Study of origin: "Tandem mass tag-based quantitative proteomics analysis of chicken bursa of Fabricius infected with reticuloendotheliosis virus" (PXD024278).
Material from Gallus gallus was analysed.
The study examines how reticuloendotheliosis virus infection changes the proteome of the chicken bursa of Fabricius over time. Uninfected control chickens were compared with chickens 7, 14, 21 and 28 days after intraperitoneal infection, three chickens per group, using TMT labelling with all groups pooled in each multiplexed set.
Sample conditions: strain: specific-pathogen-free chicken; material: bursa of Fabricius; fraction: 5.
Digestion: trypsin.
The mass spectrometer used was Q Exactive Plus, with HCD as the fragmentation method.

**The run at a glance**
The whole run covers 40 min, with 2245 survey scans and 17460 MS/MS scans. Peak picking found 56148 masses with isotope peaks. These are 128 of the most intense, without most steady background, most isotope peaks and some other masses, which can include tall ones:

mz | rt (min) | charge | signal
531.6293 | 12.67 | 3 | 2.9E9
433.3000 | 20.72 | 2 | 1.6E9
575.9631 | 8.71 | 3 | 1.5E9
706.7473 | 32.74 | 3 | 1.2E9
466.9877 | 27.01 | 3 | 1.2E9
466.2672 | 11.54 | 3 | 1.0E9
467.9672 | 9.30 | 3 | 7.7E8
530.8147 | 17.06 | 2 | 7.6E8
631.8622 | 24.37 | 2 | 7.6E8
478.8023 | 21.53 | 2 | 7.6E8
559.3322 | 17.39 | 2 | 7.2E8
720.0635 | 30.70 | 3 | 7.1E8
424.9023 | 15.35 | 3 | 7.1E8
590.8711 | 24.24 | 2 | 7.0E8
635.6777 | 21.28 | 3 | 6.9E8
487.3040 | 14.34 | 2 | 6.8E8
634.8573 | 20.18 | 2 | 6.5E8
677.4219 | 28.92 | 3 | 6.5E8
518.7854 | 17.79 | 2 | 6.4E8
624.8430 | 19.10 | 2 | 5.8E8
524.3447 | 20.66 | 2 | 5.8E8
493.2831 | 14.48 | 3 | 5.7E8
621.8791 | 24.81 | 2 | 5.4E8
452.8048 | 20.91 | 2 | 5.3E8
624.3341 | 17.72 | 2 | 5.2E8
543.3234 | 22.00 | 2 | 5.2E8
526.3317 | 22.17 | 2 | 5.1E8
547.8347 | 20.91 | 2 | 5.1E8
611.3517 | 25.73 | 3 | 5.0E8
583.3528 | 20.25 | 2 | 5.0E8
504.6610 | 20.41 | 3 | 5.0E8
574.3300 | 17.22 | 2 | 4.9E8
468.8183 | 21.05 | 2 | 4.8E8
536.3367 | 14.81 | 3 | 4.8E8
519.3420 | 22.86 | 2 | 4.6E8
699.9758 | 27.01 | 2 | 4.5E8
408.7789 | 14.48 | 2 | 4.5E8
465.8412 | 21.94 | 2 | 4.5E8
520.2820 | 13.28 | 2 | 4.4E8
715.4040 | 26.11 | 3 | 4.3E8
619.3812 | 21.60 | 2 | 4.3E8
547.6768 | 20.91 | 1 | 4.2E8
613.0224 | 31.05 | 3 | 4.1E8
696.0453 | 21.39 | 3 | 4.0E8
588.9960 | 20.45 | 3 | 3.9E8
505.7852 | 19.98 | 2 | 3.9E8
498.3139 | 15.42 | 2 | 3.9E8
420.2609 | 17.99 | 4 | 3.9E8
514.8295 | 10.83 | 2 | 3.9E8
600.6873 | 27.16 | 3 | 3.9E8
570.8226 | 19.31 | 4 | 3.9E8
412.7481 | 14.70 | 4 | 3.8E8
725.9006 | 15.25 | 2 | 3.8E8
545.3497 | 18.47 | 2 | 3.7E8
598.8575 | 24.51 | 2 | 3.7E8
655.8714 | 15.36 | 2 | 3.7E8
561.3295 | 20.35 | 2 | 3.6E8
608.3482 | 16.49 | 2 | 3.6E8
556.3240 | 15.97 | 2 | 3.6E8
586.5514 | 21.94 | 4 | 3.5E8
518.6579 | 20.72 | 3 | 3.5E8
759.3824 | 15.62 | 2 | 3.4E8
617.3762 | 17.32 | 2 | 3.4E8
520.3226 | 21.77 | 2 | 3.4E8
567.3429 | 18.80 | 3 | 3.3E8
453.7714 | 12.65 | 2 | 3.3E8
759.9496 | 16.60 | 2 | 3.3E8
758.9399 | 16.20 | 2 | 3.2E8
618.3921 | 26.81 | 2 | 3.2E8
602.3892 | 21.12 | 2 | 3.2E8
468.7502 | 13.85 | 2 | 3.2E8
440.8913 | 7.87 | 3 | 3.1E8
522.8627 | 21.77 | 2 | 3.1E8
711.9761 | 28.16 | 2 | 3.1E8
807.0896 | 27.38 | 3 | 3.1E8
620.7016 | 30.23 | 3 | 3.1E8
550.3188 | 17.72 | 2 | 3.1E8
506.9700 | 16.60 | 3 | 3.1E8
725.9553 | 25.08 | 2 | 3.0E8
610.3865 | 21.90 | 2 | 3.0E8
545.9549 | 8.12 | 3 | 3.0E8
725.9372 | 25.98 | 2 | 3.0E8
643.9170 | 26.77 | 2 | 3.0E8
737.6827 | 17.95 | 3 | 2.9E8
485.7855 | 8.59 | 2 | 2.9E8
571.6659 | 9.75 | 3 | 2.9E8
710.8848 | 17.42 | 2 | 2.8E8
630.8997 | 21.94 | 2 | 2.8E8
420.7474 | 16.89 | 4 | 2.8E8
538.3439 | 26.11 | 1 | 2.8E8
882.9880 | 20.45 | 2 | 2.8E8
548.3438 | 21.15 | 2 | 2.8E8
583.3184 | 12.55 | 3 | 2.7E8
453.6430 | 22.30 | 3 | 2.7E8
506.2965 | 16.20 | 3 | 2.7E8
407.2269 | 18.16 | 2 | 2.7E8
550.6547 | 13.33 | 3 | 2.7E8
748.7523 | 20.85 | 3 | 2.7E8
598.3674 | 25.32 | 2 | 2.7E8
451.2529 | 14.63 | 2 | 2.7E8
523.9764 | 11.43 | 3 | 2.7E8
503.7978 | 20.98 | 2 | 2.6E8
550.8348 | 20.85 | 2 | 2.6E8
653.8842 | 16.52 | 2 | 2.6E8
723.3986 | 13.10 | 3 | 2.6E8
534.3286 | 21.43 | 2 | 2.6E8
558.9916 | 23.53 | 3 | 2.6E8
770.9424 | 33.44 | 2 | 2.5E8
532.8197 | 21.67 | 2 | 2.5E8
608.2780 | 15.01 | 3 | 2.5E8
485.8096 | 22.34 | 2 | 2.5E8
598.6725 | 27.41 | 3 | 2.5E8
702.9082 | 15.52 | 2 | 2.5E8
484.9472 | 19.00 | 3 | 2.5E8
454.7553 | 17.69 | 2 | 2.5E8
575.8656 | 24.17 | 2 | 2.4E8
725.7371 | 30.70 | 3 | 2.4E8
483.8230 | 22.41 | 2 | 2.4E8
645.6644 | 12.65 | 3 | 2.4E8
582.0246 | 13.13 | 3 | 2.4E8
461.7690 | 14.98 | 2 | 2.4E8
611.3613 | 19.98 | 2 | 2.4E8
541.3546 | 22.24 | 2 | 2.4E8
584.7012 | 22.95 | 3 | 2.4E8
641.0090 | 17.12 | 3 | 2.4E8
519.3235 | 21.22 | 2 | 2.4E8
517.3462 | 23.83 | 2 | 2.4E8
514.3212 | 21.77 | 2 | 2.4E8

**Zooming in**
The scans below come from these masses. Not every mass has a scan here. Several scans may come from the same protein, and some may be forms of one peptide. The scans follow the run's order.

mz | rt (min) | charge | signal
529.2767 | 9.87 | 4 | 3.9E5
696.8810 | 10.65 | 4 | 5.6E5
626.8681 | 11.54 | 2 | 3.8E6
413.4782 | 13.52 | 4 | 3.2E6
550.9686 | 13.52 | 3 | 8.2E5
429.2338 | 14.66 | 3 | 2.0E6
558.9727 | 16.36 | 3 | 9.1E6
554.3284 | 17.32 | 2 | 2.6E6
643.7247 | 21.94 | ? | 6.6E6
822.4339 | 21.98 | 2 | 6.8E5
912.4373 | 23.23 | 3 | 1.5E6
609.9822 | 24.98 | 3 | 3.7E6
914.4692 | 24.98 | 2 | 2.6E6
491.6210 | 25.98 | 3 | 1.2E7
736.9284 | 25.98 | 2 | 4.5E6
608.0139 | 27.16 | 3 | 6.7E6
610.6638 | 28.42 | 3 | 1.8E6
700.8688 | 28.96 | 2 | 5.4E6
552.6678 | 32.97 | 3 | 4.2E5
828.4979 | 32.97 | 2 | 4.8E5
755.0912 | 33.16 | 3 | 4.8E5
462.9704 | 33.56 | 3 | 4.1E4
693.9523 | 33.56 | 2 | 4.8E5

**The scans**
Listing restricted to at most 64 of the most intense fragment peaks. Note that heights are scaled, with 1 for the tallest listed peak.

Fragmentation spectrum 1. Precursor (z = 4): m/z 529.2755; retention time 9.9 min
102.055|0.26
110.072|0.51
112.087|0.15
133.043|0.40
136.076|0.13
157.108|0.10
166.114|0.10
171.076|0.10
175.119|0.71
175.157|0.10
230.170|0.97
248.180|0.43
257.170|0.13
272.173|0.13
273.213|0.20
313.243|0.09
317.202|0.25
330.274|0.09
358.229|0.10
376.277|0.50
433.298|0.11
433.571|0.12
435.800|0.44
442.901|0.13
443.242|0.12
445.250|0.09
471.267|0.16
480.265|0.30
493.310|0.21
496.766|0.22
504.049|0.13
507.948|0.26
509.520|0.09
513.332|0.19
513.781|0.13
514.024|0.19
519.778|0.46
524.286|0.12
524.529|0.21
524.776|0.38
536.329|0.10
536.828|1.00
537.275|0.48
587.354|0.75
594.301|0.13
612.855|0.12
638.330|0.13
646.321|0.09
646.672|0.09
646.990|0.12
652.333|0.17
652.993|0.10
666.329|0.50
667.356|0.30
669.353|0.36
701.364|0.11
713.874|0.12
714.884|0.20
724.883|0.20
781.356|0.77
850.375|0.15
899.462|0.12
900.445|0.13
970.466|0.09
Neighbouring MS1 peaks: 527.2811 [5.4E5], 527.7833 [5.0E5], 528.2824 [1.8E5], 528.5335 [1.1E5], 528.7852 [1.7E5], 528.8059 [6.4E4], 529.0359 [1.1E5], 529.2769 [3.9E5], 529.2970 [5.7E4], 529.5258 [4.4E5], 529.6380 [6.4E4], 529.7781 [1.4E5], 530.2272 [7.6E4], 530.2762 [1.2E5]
Likeliest peptide: (tmt)-SYGEDC(cam)TSDK(tmt)HK(tmt) - very strong
Interpreted peaks: y1 = 376.277, y2 = 513.332, y2²⁺ = 257.170, y3²⁺ = 435.800, y4²⁺ = 493.310, y5²⁺ = 536.828, y5³⁺ = 358.229, y6²⁺ = 587.354, y7²⁺ = 667.356, y7³⁺ = 445.250, y8²⁺ = 724.883, b1 = 317.202, b2 = 480.265, b4 = 666.329, b5 = 781.356, a4 = 638.330, prec-H2O⁴⁺ = 524.776, Imm-E = 102.055, Imm-H = 110.072, Imm-C(cam) = 133.043, Imm-Y = 136.076, intact tag = 230.170

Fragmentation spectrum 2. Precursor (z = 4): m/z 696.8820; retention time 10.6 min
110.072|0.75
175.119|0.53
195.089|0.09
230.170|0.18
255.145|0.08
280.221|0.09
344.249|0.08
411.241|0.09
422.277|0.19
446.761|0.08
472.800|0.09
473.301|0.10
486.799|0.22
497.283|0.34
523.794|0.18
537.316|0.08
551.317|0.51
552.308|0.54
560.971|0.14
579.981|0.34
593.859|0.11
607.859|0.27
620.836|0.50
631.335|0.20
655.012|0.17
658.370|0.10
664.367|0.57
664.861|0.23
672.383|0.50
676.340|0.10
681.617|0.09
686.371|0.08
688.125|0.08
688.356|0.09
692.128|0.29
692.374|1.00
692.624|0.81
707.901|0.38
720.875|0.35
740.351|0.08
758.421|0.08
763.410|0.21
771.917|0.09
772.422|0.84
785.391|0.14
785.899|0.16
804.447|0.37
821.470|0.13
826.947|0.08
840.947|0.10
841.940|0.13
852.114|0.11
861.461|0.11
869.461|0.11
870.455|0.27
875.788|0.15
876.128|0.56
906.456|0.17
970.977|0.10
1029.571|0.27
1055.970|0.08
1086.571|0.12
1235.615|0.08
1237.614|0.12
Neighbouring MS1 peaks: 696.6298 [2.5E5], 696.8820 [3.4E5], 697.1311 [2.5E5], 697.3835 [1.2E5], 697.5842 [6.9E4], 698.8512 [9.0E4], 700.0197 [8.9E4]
Likeliest peptide: (tmt)-K(tmt)QQEELEAEHGPGAPARPPQR with an M+1 precursor - very strong
Interpreted peaks: y1 = 175.119, y4 = 497.283, y7 = 821.470, y7²⁺ = 411.241, y8²⁺ = 446.761, y10²⁺ = 523.794, y11²⁺ = 552.308, y12²⁺ = 620.836, y14²⁺ = 720.875, y15²⁺ = 785.391, y16²⁺ = 841.940, y17²⁺ = 906.456, y18²⁺ = 970.977, b3²⁺ = 422.277, b4²⁺ = 486.799, b5²⁺ = 551.317, b6²⁺ = 607.859, b7²⁺ = 672.383, b8²⁺ = 707.901, b9²⁺ = 772.422, b10²⁺ = 840.947, b10³⁺ = 560.971, b11²⁺ = 869.461, b11³⁺ = 579.981, b13³⁺ = 631.335, b14³⁺ = 655.012, b20³⁺ = 870.455, y7-NH3 = 804.447, y10-NH3 = 1029.571, y11-NH3 = 1086.571, b9-H2O²⁺ = 763.410, prec-H2O⁴⁺ = 692.128, prec-NH3⁴⁺ = 692.374, HG internal = 195.089, Imm-H = 110.072, intact tag = 230.170, prec-NH3⁴⁺+i = 692.624, y15²⁺+i = 785.899

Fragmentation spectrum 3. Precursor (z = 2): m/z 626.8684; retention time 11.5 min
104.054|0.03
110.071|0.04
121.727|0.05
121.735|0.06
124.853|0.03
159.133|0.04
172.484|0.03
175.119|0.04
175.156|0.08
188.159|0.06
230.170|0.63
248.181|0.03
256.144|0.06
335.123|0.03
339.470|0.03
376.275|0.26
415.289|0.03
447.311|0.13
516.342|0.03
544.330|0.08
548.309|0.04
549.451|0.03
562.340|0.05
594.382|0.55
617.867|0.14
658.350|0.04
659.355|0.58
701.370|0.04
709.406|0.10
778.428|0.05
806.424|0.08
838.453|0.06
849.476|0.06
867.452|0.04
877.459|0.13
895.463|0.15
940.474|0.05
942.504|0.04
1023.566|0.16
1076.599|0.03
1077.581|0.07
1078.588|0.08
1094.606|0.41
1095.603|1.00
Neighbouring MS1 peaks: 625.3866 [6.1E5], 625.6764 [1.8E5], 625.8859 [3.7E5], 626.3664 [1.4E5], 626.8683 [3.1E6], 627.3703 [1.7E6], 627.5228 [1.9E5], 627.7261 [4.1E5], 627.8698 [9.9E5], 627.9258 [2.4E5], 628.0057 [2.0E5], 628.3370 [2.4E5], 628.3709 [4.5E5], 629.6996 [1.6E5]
Likeliest peptide: (tmt)-KGEDFAK(tmt) - weak / K(tmt)GEDFAK(tmt) - weak
Interpreted peaks for the first candidate: y1 = 376.275, y2 = 447.311, y3 = 594.382, y4 = 709.406, y5 = 838.453, y6 = 895.463, b2 = 415.289, b3 = 544.330, b4 = 659.355, b5 = 806.424, b6 = 877.459, a3 = 516.342, a5 = 778.428, prec-H2O²⁺ = 617.867, intact tag = 230.170

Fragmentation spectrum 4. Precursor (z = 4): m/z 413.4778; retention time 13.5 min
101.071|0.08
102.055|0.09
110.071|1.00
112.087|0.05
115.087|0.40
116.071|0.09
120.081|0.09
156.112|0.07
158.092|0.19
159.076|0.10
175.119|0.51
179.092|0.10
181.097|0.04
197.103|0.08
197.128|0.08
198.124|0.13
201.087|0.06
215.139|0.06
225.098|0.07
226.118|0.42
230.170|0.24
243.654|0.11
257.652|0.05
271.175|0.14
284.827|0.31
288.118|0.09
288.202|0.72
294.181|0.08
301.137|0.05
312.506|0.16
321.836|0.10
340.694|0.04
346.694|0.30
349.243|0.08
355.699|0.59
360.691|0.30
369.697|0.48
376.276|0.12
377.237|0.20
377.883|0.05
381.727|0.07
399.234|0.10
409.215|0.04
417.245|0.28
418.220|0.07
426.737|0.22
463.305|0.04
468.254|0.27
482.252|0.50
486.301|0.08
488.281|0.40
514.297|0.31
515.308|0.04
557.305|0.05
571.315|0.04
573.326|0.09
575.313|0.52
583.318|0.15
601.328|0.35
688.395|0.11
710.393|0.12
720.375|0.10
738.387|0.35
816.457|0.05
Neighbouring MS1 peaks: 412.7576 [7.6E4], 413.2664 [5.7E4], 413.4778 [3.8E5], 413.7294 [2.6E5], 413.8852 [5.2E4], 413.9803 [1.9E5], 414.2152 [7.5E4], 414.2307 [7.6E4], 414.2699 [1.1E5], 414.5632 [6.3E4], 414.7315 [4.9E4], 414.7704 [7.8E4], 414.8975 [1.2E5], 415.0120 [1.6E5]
Likeliest peptide: (tmt)-FHSHPQISAEIR - very strong
Interpreted peaks: y1 = 175.119, y2 = 288.202, y3 = 417.245, y4 = 488.281, y5 = 575.313, y6 = 688.395, y7 = 816.457, b1 = 377.237, b2 = 514.297, b2²⁺ = 257.652, b3 = 601.328, b4 = 738.387, b4²⁺ = 369.697, b5²⁺ = 418.220, b6²⁺ = 482.252, b6³⁺ = 321.836, y1-NH3 = 158.092, y2-NH3 = 271.175, y3-H2O = 399.234, y5-H2O = 557.305, b3-H2O = 583.318, b4-H2O = 720.375, b4-H2O²⁺ = 360.691, a1 = 349.243, a2 = 486.301, a4 = 710.393, SA internal = 159.076, HS-CO internal = 197.103, PQ-CO internal = 198.124, AE internal = 201.087, HS internal = 225.098, PQ internal = 226.118, SAE internal = 288.118, Imm-Q = 101.071, Imm-E = 102.055, Imm-H = 110.071, Imm-R-NH3 = 112.087, Imm-F = 120.081, intact tag = 230.170

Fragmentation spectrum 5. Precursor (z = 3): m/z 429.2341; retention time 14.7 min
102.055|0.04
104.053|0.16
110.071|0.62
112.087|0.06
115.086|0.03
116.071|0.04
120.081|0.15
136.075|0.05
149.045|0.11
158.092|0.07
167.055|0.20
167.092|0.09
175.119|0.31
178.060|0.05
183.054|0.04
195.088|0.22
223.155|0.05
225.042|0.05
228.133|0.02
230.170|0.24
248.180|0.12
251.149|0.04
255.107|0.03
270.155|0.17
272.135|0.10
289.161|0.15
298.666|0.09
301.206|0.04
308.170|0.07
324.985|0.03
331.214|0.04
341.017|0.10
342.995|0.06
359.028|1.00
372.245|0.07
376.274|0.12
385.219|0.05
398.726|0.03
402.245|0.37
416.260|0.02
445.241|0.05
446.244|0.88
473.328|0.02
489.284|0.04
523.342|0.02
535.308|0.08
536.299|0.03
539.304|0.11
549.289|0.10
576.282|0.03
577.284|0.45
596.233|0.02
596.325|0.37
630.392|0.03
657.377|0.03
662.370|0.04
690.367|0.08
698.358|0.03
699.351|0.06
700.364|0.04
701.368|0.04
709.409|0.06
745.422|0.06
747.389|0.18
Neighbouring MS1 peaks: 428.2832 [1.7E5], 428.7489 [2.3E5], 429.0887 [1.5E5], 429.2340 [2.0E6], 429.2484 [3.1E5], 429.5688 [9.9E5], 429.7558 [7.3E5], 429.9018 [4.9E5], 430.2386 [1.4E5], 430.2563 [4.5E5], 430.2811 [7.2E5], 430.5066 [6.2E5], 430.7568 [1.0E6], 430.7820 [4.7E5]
Likeliest peptide: (tmt)-TDMIGHINR - very strong
Interpreted peaks: y1 = 175.119, y2 = 289.161, y3 = 402.245, y4 = 539.304, y4²⁺ = 270.155, y5 = 596.325, y5²⁺ = 298.666, y6 = 709.409, b1 = 331.214, b2 = 446.244, b3 = 577.284, b4 = 690.367, b5 = 747.389, y1-NH3 = 158.092, y2-NH3 = 272.135, y3-NH3 = 385.219, a3 = 549.289, a4 = 662.370, GH-CO internal = 167.092, GH internal = 195.088, HI-CO internal = 223.155, IN internal = 228.133, HI internal = 251.149, IGH internal = 308.170, Imm-M = 104.053, Imm-H = 110.071, Imm-R-NH3 = 112.087, intact tag = 230.170

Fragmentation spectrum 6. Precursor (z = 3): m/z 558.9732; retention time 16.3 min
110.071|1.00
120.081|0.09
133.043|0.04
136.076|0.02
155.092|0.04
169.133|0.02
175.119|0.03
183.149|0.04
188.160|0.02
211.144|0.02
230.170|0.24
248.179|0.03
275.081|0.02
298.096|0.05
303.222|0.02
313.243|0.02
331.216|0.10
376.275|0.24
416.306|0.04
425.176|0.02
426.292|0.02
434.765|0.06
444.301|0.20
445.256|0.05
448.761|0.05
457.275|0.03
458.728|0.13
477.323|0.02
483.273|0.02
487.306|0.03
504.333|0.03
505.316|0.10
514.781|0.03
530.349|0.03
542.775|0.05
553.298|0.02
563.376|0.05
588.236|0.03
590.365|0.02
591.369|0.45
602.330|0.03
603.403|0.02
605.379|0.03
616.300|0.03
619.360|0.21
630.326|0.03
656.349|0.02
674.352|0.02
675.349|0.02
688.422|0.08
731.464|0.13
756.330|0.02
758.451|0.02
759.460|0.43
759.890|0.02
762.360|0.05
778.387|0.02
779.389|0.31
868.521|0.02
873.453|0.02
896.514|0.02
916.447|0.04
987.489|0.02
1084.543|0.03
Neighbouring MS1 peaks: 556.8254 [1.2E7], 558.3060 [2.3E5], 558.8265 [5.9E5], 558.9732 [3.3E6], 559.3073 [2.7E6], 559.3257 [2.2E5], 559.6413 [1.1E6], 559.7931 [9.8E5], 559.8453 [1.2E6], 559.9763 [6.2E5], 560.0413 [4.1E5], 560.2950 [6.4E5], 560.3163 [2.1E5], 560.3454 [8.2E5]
Likeliest peptide: (tmt)-TIFPAHC(cam)NEK(tmt) - very strong
Interpreted peaks: y1 = 376.275, y2 = 505.316, y3 = 619.360, y4 = 779.389, y5 = 916.447, y5²⁺ = 458.728, y6 = 987.489, y7 = 1084.543, y7²⁺ = 542.775, y8²⁺ = 616.300, b1 = 331.216, b2 = 444.301, b3 = 591.369, b4 = 688.422, b5 = 759.460, b6 = 896.514, b6²⁺ = 448.761, y2-H2O = 487.306, y3-NH3 = 602.330, y4-NH3 = 762.360, b2-H2O = 426.292, a1 = 303.222, a2 = 416.306, a3 = 563.376, a5 = 731.464, a6 = 868.521, prec-NH3³⁺ = 553.298, C(cam)N internal = 275.081, HC(cam) internal = 298.096, Imm-H = 110.071, Imm-F = 120.081, Imm-C(cam) = 133.043, intact tag = 230.170

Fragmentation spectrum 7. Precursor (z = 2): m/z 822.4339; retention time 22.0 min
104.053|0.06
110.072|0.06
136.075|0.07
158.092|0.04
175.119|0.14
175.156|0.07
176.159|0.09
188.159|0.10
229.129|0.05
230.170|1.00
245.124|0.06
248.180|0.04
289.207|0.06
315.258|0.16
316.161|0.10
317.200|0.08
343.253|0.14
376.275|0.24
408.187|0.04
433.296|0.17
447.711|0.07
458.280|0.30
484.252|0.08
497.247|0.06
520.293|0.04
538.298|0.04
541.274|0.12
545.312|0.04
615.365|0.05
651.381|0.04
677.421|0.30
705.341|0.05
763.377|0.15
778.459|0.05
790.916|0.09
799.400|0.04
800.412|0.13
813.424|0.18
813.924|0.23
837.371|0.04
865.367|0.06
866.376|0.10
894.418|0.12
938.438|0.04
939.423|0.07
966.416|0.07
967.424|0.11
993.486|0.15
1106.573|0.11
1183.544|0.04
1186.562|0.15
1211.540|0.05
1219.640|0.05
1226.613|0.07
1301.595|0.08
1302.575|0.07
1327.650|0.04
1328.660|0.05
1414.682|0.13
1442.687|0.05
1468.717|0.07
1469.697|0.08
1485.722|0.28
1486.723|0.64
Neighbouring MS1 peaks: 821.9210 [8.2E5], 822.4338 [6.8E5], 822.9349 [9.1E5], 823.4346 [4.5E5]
Likeliest peptide: (tmt)-STGSSNMVLLYSR - very strong
Interpreted peaks: y1 = 175.119, y4 = 538.298, y5 = 651.381, y11 = 1226.613, b1 = 317.200, b6 = 763.377, b7 = 894.418, b8 = 993.486, b9 = 1106.573, y1-NH3 = 158.092, y2-NH3 = 245.124, y3-NH3 = 408.187, a1 = 289.207, prec-H2O²⁺ = 813.424, prec-NH3²⁺ = 813.924, Imm-M = 104.053, Imm-Y = 136.075, intact tag = 230.170

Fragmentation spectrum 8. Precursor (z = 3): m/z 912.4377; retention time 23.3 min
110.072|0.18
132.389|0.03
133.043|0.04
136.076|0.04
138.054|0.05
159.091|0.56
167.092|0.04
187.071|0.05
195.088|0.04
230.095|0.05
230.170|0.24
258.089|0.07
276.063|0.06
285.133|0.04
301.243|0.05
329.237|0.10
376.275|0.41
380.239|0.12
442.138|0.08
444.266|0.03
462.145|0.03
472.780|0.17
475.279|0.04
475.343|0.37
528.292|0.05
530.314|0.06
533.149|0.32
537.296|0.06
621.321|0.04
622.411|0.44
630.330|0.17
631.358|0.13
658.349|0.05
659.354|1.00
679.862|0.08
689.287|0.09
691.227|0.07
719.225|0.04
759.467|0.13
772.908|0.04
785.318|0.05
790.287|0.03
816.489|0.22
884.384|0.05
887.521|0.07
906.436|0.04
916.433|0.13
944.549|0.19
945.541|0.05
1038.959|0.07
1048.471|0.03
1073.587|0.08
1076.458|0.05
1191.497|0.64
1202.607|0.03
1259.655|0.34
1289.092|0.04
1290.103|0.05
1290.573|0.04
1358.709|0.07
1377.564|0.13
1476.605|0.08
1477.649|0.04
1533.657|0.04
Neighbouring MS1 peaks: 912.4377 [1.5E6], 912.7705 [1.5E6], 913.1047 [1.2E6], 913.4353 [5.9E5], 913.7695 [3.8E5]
Likeliest peptide: (tmt)-VGSGEPC(cam)C(cam)DWVGEEGAGHFVK(tmt) - very strong
Interpreted peaks: y1 = 376.275, y2 = 475.343, y3 = 622.411, y4 = 759.467, y4²⁺ = 380.239, y5 = 816.489, y6 = 887.521, y6²⁺ = 444.266, y7 = 944.549, y7²⁺ = 472.780, y8 = 1073.587, y8²⁺ = 537.296, y10 = 1259.655, y10²⁺ = 630.330, y11 = 1358.709, y11²⁺ = 679.862, y12²⁺ = 772.908, y16²⁺ = 1038.959, b1 = 329.237, b4 = 530.314, b5 = 659.354, b7 = 916.433, b8 = 1076.458, b9 = 1191.497, b10 = 1377.564, b12 = 1533.657, y8-H2O²⁺ = 528.292, y10-H2O²⁺ = 621.321, a1 = 301.243, a5 = 631.358, a8 = 1048.471, prec-H2O³⁺ = 906.436, GH-CO internal = 167.092, GE internal = 187.071, GH internal = 195.088, PC(cam)-CO internal = 230.095, PC(cam) internal = 258.089, C(cam)D internal = 276.063, HF internal = 285.133, C(cam)DW internal = 462.145, PC(cam)C(cam)D internal = 533.149, PC(cam)C(cam)DW internal = 719.225, Imm-H = 110.072, Imm-C(cam) = 133.043, Imm-W = 159.091, intact tag = 230.170

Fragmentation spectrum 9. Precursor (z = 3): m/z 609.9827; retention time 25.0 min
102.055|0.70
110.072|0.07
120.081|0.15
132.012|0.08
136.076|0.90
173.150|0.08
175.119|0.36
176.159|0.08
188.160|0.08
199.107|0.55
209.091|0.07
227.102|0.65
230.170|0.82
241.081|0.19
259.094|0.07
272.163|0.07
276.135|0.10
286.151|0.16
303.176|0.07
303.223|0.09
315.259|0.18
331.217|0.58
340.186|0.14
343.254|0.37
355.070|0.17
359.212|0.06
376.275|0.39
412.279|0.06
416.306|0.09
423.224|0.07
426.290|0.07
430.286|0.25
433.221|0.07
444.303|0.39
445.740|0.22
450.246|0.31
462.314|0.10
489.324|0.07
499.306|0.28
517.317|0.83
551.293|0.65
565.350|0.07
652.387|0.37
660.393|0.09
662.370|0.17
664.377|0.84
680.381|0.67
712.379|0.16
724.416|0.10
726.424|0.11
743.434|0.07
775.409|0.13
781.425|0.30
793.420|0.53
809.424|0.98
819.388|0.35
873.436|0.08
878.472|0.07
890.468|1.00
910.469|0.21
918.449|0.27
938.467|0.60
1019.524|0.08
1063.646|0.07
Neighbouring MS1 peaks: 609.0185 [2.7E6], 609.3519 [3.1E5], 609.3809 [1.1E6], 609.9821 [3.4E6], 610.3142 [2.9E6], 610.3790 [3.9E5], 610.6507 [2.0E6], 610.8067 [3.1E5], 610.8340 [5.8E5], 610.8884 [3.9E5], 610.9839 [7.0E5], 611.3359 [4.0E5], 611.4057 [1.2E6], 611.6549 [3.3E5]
Likeliest peptide: (tmt)-ISSYEEPELTFQR - very strong
Interpreted peaks: y1 = 175.119, y2 = 303.176, y3 = 450.246, y4 = 551.293, y5 = 664.377, y6 = 793.420, y7 = 890.468, y7²⁺ = 445.740, y8 = 1019.524, b1 = 343.254, b2 = 430.286, b3 = 517.317, b4 = 680.381, b5 = 809.424, b6 = 938.467, y2-NH3 = 286.151, y3-NH3 = 433.221, y6-H2O = 775.409, b2-H2O = 412.279, b3-H2O = 499.306, b4-H2O = 662.370, a1 = 315.259, a3 = 489.324, a4 = 652.387, a5 = 781.425, a6 = 910.469, EP-CO internal = 199.107, EP-H2O internal = 209.091, EP internal = 227.102, EE-H2O internal = 241.081, EE internal = 259.094, FQ internal = 276.135, PEL internal = 340.186, Imm-E = 102.055, Imm-F = 120.081, Imm-Y = 136.076, intact tag = 230.170

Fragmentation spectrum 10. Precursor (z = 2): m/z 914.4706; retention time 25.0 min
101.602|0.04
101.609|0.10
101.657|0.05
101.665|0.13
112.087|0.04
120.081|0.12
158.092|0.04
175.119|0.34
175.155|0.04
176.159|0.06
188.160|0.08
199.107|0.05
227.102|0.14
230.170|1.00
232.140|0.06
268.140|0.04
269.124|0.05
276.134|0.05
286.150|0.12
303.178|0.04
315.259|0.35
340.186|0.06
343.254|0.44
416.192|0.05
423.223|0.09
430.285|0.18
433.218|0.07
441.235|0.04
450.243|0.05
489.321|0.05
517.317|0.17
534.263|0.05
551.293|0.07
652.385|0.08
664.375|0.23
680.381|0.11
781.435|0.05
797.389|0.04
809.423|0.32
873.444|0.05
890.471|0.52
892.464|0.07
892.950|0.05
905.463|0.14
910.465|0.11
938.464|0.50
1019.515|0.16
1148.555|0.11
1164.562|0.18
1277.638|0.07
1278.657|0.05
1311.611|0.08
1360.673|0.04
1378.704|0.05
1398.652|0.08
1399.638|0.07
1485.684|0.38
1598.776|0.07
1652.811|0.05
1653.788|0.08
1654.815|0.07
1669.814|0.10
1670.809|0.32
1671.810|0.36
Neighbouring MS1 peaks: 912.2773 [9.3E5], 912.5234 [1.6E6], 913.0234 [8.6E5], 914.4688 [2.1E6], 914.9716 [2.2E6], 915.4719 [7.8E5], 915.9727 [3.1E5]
Same neutral mass as scan 9, at another charge and at about the same time. The peaks in common include that scan's b6, y1, y2, y3, y4, y5, y7 and y8.
Likeliest peptide: (tmt)-ISSYEEPELTFQR - very strong
Interpreted peaks: y1 = 175.119, y2 = 303.178, y3 = 450.243, y4 = 551.293, y5 = 664.375, y7 = 890.471, y8 = 1019.515, y9 = 1148.555, y10 = 1311.611, y11 = 1398.652, y12 = 1485.684, b1 = 343.254, b2 = 430.285, b3 = 517.317, b4 = 680.381, b5 = 809.423, b6 = 938.464, b8 = 1164.562, b9 = 1277.638, y1-NH3 = 158.092, y2-NH3 = 286.150, y3-NH3 = 433.218, y4-NH3 = 534.263, y7-NH3 = 873.444, b10-H2O = 1360.673, a1 = 315.259, a3 = 489.321, a4 = 652.385, a6 = 910.465, prec-H2O²⁺ = 905.463, EP-CO internal = 199.107, EP internal = 227.102, FQ internal = 276.134, PEL internal = 340.186, PELT internal = 441.235, Imm-R-NH3 = 112.087, Imm-F = 120.081, intact tag = 230.170

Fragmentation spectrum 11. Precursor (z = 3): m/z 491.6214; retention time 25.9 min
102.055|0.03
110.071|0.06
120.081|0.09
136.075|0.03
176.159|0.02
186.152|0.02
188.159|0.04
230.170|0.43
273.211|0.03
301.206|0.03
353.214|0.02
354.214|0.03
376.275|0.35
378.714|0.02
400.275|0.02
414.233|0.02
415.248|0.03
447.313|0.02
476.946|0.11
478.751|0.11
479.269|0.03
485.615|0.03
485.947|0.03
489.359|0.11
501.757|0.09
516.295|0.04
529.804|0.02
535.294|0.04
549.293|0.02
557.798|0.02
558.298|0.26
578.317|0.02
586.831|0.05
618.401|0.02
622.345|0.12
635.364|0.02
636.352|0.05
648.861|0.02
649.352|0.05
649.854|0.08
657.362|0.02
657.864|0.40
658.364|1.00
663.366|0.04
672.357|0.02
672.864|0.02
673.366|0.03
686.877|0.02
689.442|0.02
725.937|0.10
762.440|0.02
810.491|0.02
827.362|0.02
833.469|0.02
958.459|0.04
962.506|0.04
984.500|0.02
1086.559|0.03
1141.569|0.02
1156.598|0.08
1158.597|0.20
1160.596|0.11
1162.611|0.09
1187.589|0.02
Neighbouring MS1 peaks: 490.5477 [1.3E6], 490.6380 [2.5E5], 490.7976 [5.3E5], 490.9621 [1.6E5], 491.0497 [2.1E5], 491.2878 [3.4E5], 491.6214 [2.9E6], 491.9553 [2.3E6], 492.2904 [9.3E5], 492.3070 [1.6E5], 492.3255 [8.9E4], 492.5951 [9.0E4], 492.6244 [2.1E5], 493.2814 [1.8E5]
Likeliest peptide: (tmt)-ANTFVAELK(tmt) + a sodium ion in place of a proton (+21.982 Da) (site open) - strong
Interpreted peaks: y1 = 376.275, y2 = 489.359, y5 = 810.491, y7²⁺ = 529.804, y8²⁺ = 586.831, b1 = 301.206, b2 = 415.248, b3 = 516.295, b4 = 663.366, b5 = 762.440, b6 = 833.469, b7 = 984.500, y8-NH3²⁺ = 578.317, a1 = 273.211, prec-H2O³⁺ = 485.615, prec-NH3³⁺ = 485.947, Imm-F = 120.081, intact tag = 230.170

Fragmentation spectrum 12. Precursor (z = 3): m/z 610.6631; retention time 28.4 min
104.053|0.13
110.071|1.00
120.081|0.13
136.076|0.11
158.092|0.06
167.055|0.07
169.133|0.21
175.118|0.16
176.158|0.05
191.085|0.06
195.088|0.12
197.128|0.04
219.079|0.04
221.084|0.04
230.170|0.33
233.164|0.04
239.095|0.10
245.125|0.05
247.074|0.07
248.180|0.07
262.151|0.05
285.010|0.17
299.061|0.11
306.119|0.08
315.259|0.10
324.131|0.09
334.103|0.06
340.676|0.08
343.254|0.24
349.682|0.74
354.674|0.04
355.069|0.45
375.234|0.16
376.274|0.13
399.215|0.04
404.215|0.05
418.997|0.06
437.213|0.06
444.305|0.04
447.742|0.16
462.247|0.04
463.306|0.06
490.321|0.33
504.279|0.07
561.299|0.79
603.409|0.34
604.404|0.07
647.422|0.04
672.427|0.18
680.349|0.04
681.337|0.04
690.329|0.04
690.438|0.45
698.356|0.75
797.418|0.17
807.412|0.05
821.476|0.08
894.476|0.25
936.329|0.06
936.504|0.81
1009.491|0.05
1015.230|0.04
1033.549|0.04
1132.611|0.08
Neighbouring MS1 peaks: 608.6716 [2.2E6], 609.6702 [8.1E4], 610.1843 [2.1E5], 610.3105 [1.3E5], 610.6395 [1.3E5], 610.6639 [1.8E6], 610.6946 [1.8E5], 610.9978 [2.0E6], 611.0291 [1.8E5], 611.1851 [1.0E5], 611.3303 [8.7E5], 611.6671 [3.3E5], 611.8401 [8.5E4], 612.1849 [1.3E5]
Likeliest peptide: (tmt)-LFLSMDPVHGEISR - very strong
Interpreted peaks: y1 = 175.118, y2 = 262.151, y3 = 375.234, y4 = 504.279, y5 = 561.299, y6 = 698.356, y6²⁺ = 349.682, y7 = 797.418, y7²⁺ = 399.215, y8 = 894.476, y8²⁺ = 447.742, b1 = 343.254, b2 = 490.321, b3 = 603.409, b4 = 690.438, b5 = 821.476, b6 = 936.504, b7 = 1033.549, y1-NH3 = 158.092, y2-NH3 = 245.125, y6-H2O = 680.349, y6-H2O²⁺ = 340.676, b4-H2O = 672.427, a1 = 315.259, PV-CO internal = 169.133, SM-CO internal = 191.085, HG internal = 195.088, PV internal = 197.128, SM internal = 219.079, MD internal = 247.074, HGE-H2O internal = 306.119, HGE internal = 324.131, SMD internal = 334.103, HGEI internal = 437.213, Imm-M = 104.053, Imm-H = 110.071, Imm-F = 120.081, intact tag = 230.170

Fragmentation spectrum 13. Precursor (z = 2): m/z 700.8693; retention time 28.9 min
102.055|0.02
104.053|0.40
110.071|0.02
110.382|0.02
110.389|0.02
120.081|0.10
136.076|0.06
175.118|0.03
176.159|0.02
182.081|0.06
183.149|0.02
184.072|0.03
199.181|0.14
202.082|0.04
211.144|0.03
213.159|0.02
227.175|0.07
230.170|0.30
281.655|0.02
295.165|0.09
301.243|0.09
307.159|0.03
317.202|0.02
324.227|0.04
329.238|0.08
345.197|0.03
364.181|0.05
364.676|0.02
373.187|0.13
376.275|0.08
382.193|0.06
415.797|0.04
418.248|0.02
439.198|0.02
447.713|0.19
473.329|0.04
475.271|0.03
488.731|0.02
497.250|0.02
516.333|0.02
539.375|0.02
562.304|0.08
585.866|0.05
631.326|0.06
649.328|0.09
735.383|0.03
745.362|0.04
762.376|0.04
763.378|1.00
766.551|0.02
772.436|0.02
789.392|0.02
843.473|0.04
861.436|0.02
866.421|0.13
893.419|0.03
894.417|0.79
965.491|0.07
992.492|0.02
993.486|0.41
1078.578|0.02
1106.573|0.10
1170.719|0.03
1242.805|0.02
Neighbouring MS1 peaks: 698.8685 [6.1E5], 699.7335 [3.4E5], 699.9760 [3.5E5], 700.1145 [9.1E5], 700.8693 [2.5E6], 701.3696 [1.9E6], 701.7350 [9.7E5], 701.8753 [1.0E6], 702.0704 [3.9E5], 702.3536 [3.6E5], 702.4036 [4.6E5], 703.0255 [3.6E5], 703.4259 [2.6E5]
Compared with scan 7, this peptide measures about 243.13 Da lighter. The peaks in common include scan 7's b1, b6, b7, b8 and b9. Shifted by that mass: that scan's y4 to 295.165 (y2 here).
Likeliest peptide: (tmt)-STGSSNMVLLY - very strong
Interpreted peaks: y1 = 182.081, y2 = 295.165, b1 = 317.202, b2 = 418.248, b3 = 475.271, b4 = 562.304, b5 = 649.328, b6 = 763.378, b7 = 894.417, b8 = 993.486, b9 = 1106.573, y6-NH3 = 735.383, b5-H2O = 631.326, b6-H2O = 745.362, a7 = 866.421, a8 = 965.491, a9 = 1078.578, SN-H2O internal = 184.072, LL-CO internal = 199.181, SN internal = 202.082, VL internal = 213.159, LL internal = 227.175, Imm-M = 104.053, Imm-Y = 136.076, intact tag = 230.170

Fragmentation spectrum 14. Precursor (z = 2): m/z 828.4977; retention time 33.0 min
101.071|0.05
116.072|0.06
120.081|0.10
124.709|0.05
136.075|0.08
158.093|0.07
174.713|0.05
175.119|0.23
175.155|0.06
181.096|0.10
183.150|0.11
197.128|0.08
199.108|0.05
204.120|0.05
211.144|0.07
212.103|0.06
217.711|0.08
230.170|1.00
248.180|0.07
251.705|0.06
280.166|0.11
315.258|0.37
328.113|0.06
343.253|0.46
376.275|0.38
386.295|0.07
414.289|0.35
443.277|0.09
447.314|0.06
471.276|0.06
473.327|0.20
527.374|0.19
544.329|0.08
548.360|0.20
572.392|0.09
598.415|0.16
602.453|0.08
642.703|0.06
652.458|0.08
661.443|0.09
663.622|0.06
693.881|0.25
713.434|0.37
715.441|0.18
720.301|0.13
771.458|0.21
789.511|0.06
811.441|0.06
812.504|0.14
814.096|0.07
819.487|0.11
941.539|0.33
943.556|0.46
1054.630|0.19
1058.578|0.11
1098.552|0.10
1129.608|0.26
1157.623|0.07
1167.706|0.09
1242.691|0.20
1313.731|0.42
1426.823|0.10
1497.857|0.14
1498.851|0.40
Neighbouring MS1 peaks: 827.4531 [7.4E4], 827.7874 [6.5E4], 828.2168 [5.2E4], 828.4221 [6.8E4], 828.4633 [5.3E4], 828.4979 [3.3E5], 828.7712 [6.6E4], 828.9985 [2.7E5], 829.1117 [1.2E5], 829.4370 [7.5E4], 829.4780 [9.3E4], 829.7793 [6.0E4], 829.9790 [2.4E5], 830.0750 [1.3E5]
Likeliest peptide: (tmt)-IALADVELLQSVR - very strong
Interpreted peaks: y1 = 175.119, y6 = 715.441, y8 = 943.556, y9 = 1058.578, y10 = 1129.608, y11 = 1242.691, y12 = 1313.731, b1 = 343.253, b2 = 414.289, b3 = 527.374, b4 = 598.415, b5 = 713.434, b6 = 812.504, b7 = 941.539, b8 = 1054.630, b9 = 1167.706, y1-NH3 = 158.093, a1 = 315.258, a2 = 386.295, prec-H2O²⁺ = 819.487, Imm-Q = 101.071, intact tag = 230.170

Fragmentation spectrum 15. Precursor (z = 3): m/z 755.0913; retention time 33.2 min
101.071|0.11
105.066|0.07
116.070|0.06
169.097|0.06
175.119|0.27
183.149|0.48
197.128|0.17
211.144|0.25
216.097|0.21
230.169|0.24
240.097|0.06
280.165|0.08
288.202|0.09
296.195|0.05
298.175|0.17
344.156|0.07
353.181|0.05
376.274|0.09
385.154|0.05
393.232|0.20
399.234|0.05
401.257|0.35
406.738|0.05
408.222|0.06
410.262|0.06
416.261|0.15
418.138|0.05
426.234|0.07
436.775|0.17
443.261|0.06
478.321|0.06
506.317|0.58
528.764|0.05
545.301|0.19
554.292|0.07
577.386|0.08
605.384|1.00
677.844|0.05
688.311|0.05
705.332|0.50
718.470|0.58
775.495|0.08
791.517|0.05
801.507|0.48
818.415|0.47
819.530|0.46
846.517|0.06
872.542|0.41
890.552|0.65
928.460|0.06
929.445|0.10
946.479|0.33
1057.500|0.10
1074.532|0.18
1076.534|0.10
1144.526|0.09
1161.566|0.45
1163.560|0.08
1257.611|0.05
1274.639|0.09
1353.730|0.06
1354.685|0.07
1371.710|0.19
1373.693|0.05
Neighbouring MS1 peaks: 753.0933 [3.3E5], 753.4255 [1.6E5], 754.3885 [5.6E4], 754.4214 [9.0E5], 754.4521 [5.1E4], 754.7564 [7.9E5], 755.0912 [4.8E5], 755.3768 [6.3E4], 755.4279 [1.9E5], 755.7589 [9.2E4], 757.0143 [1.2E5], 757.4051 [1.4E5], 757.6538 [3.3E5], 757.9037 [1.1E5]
Likeliest peptide: (tmt)-YLVLTAPLSQQLC(cam)EQLR with an M+2 precursor - very strong
Interpreted peaks: y1 = 175.119, y2 = 288.202, y3 = 416.261, y4 = 545.301, y5 = 705.332, y6 = 818.415, y7 = 946.479, y8 = 1074.532, y9 = 1161.566, y10 = 1274.639, y11 = 1371.710, b1 = 393.232, b2 = 506.317, b3 = 605.384, b4 = 718.470, b6 = 890.552, y3-NH3 = 399.234, y5-NH3 = 688.311, y7-H2O = 928.460, y7-NH3 = 929.445, y8-NH3 = 1057.500, y8-H2O²⁺ = 528.764, y11-NH3 = 1354.685, y11-NH3²⁺ = 677.844, b5-H2O = 801.507, b6-H2O = 872.542, a2 = 478.321, a3 = 577.386, AP internal = 169.097, PL-CO internal = 183.149, PL internal = 211.144, SQ internal = 216.097, PLS-H2O internal = 280.165, PLS internal = 298.175, SQQ internal = 344.156, C(cam)EQ internal = 418.138, PLSQ internal = 426.234, PLSQQ internal = 554.292, Imm-Q = 101.071, intact tag = 230.169

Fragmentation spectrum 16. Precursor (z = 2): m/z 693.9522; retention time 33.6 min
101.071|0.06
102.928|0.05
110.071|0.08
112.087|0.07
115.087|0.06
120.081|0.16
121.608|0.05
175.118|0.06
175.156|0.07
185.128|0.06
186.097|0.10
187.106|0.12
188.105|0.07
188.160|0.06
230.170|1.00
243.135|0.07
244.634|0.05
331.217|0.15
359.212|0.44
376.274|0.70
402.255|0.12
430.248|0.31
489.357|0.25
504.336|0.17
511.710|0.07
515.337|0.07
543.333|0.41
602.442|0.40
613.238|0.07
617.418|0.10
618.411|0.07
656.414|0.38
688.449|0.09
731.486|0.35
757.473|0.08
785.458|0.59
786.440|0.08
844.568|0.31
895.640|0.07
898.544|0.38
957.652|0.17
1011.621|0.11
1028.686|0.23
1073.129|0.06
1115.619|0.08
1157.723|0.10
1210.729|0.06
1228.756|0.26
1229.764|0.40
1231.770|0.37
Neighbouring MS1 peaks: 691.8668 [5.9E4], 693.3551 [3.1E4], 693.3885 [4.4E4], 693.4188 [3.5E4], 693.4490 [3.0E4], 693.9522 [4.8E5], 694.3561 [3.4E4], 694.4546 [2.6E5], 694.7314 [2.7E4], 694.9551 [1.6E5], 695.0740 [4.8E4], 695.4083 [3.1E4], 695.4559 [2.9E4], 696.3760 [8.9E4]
Likeliest peptide: (tmt)-EALLELLK(tmt) - very strong
Interpreted peaks: y1 = 376.274, y2 = 489.357, y3 = 602.442, y4 = 731.486, y5 = 844.568, y6 = 957.652, y7 = 1028.686, b1 = 359.212, b2 = 430.248, b3 = 543.333, b4 = 656.414, b5 = 785.458, b6 = 898.544, b7 = 1011.621, a1 = 331.217, a2 = 402.255, a3 = 515.337, AL internal = 185.128, LE internal = 243.135, intact tag = 230.170

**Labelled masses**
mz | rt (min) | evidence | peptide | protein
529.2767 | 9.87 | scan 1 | (tmt)-SYGEDC(cam)TSDK(tmt)HK(tmt) | MDN1
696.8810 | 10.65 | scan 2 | (tmt)-K(tmt)QQEELEAEHGPGAPARPPQR with an M+1 precursor | BYSL
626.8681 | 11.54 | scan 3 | (tmt)-KGEDFAK(tmt) (site uncertain) | MDH2
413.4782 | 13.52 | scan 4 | (tmt)-FHSHPQISAEIR | BYSL
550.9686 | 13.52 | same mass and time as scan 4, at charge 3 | (tmt)-FHSHPQISAEIR | BYSL
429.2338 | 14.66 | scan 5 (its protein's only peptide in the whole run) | (tmt)-TDMIGHINR | TRMT1L (rests on one peptide)
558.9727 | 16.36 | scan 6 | (tmt)-TIFPAHC(cam)NEK(tmt) | PLA2R1
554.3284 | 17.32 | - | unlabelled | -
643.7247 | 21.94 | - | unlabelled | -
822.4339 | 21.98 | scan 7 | (tmt)-STGSSNMVLLYSR | PTGDS
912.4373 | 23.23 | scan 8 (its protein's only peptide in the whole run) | (tmt)-VGSGEPC(cam)C(cam)DWVGEEGAGHFVK(tmt) | PGD (rests on one peptide)
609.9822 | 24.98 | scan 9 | (tmt)-ISSYEEPELTFQR | PLA2R1
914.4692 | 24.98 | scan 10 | (tmt)-ISSYEEPELTFQR | PLA2R1
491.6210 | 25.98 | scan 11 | (tmt)-ANTFVAELK(tmt) and a sodium ion in place of a proton (+21.982 Da), position not fixed by the fragments | MDH2
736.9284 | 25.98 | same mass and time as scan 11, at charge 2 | (tmt)-ANTFVAELK(tmt) and a sodium ion in place of a proton (+21.982 Da), position not fixed by the fragments | MDH2
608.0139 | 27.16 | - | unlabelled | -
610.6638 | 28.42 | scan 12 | (tmt)-LFLSMDPVHGEISR | MDN1
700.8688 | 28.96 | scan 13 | (tmt)-STGSSNMVLLY | PTGDS
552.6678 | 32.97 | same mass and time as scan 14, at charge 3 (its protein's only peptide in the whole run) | (tmt)-IALADVELLQSVR | AIFM2 (rests on one peptide)
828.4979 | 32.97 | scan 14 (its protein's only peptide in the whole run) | (tmt)-IALADVELLQSVR | AIFM2 (rests on one peptide)
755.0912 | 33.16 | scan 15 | (tmt)-YLVLTAPLSQQLC(cam)EQLR with an M+2 precursor | MDN1
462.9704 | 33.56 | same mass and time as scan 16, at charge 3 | (tmt)-EALLELLK(tmt) | BYSL
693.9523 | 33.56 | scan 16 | (tmt)-EALLELLK(tmt) | BYSL

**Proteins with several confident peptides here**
- Scans 1, 12 and 15: 3 peptides of Midasin (MDN1, A0A8V0XG49). These scans cover residues 2282-2295, 4571-4582 and 5295-5311 of its 5575 residues.
- Scans 2, 4 and 16: 3 peptides of Bystin like (BYSL, A0A8V1A650). These scans cover residues 57-77 and 389-408 of its 428 residues.
- Scans 3 and 11: 2 peptides of Malate dehydrogenase (MDH2, E1BVT3). These scans cover residues 176-184 and 328-334 of its 337 residues.
- Scans 6, 9 and 10: 2 peptides of Secretory phospholipase A2 receptor (PLA2R1, A0A8V0ZHQ7). These scans cover residues 644-656 and 779-788 of its 1459 residues.
- Scans 7 and 13: 2 peptides of Prostaglandin-H2 D-isomerase (PTGDS, A0A8V1A8R1). These scans cover residues 133-145 of its 213 residues.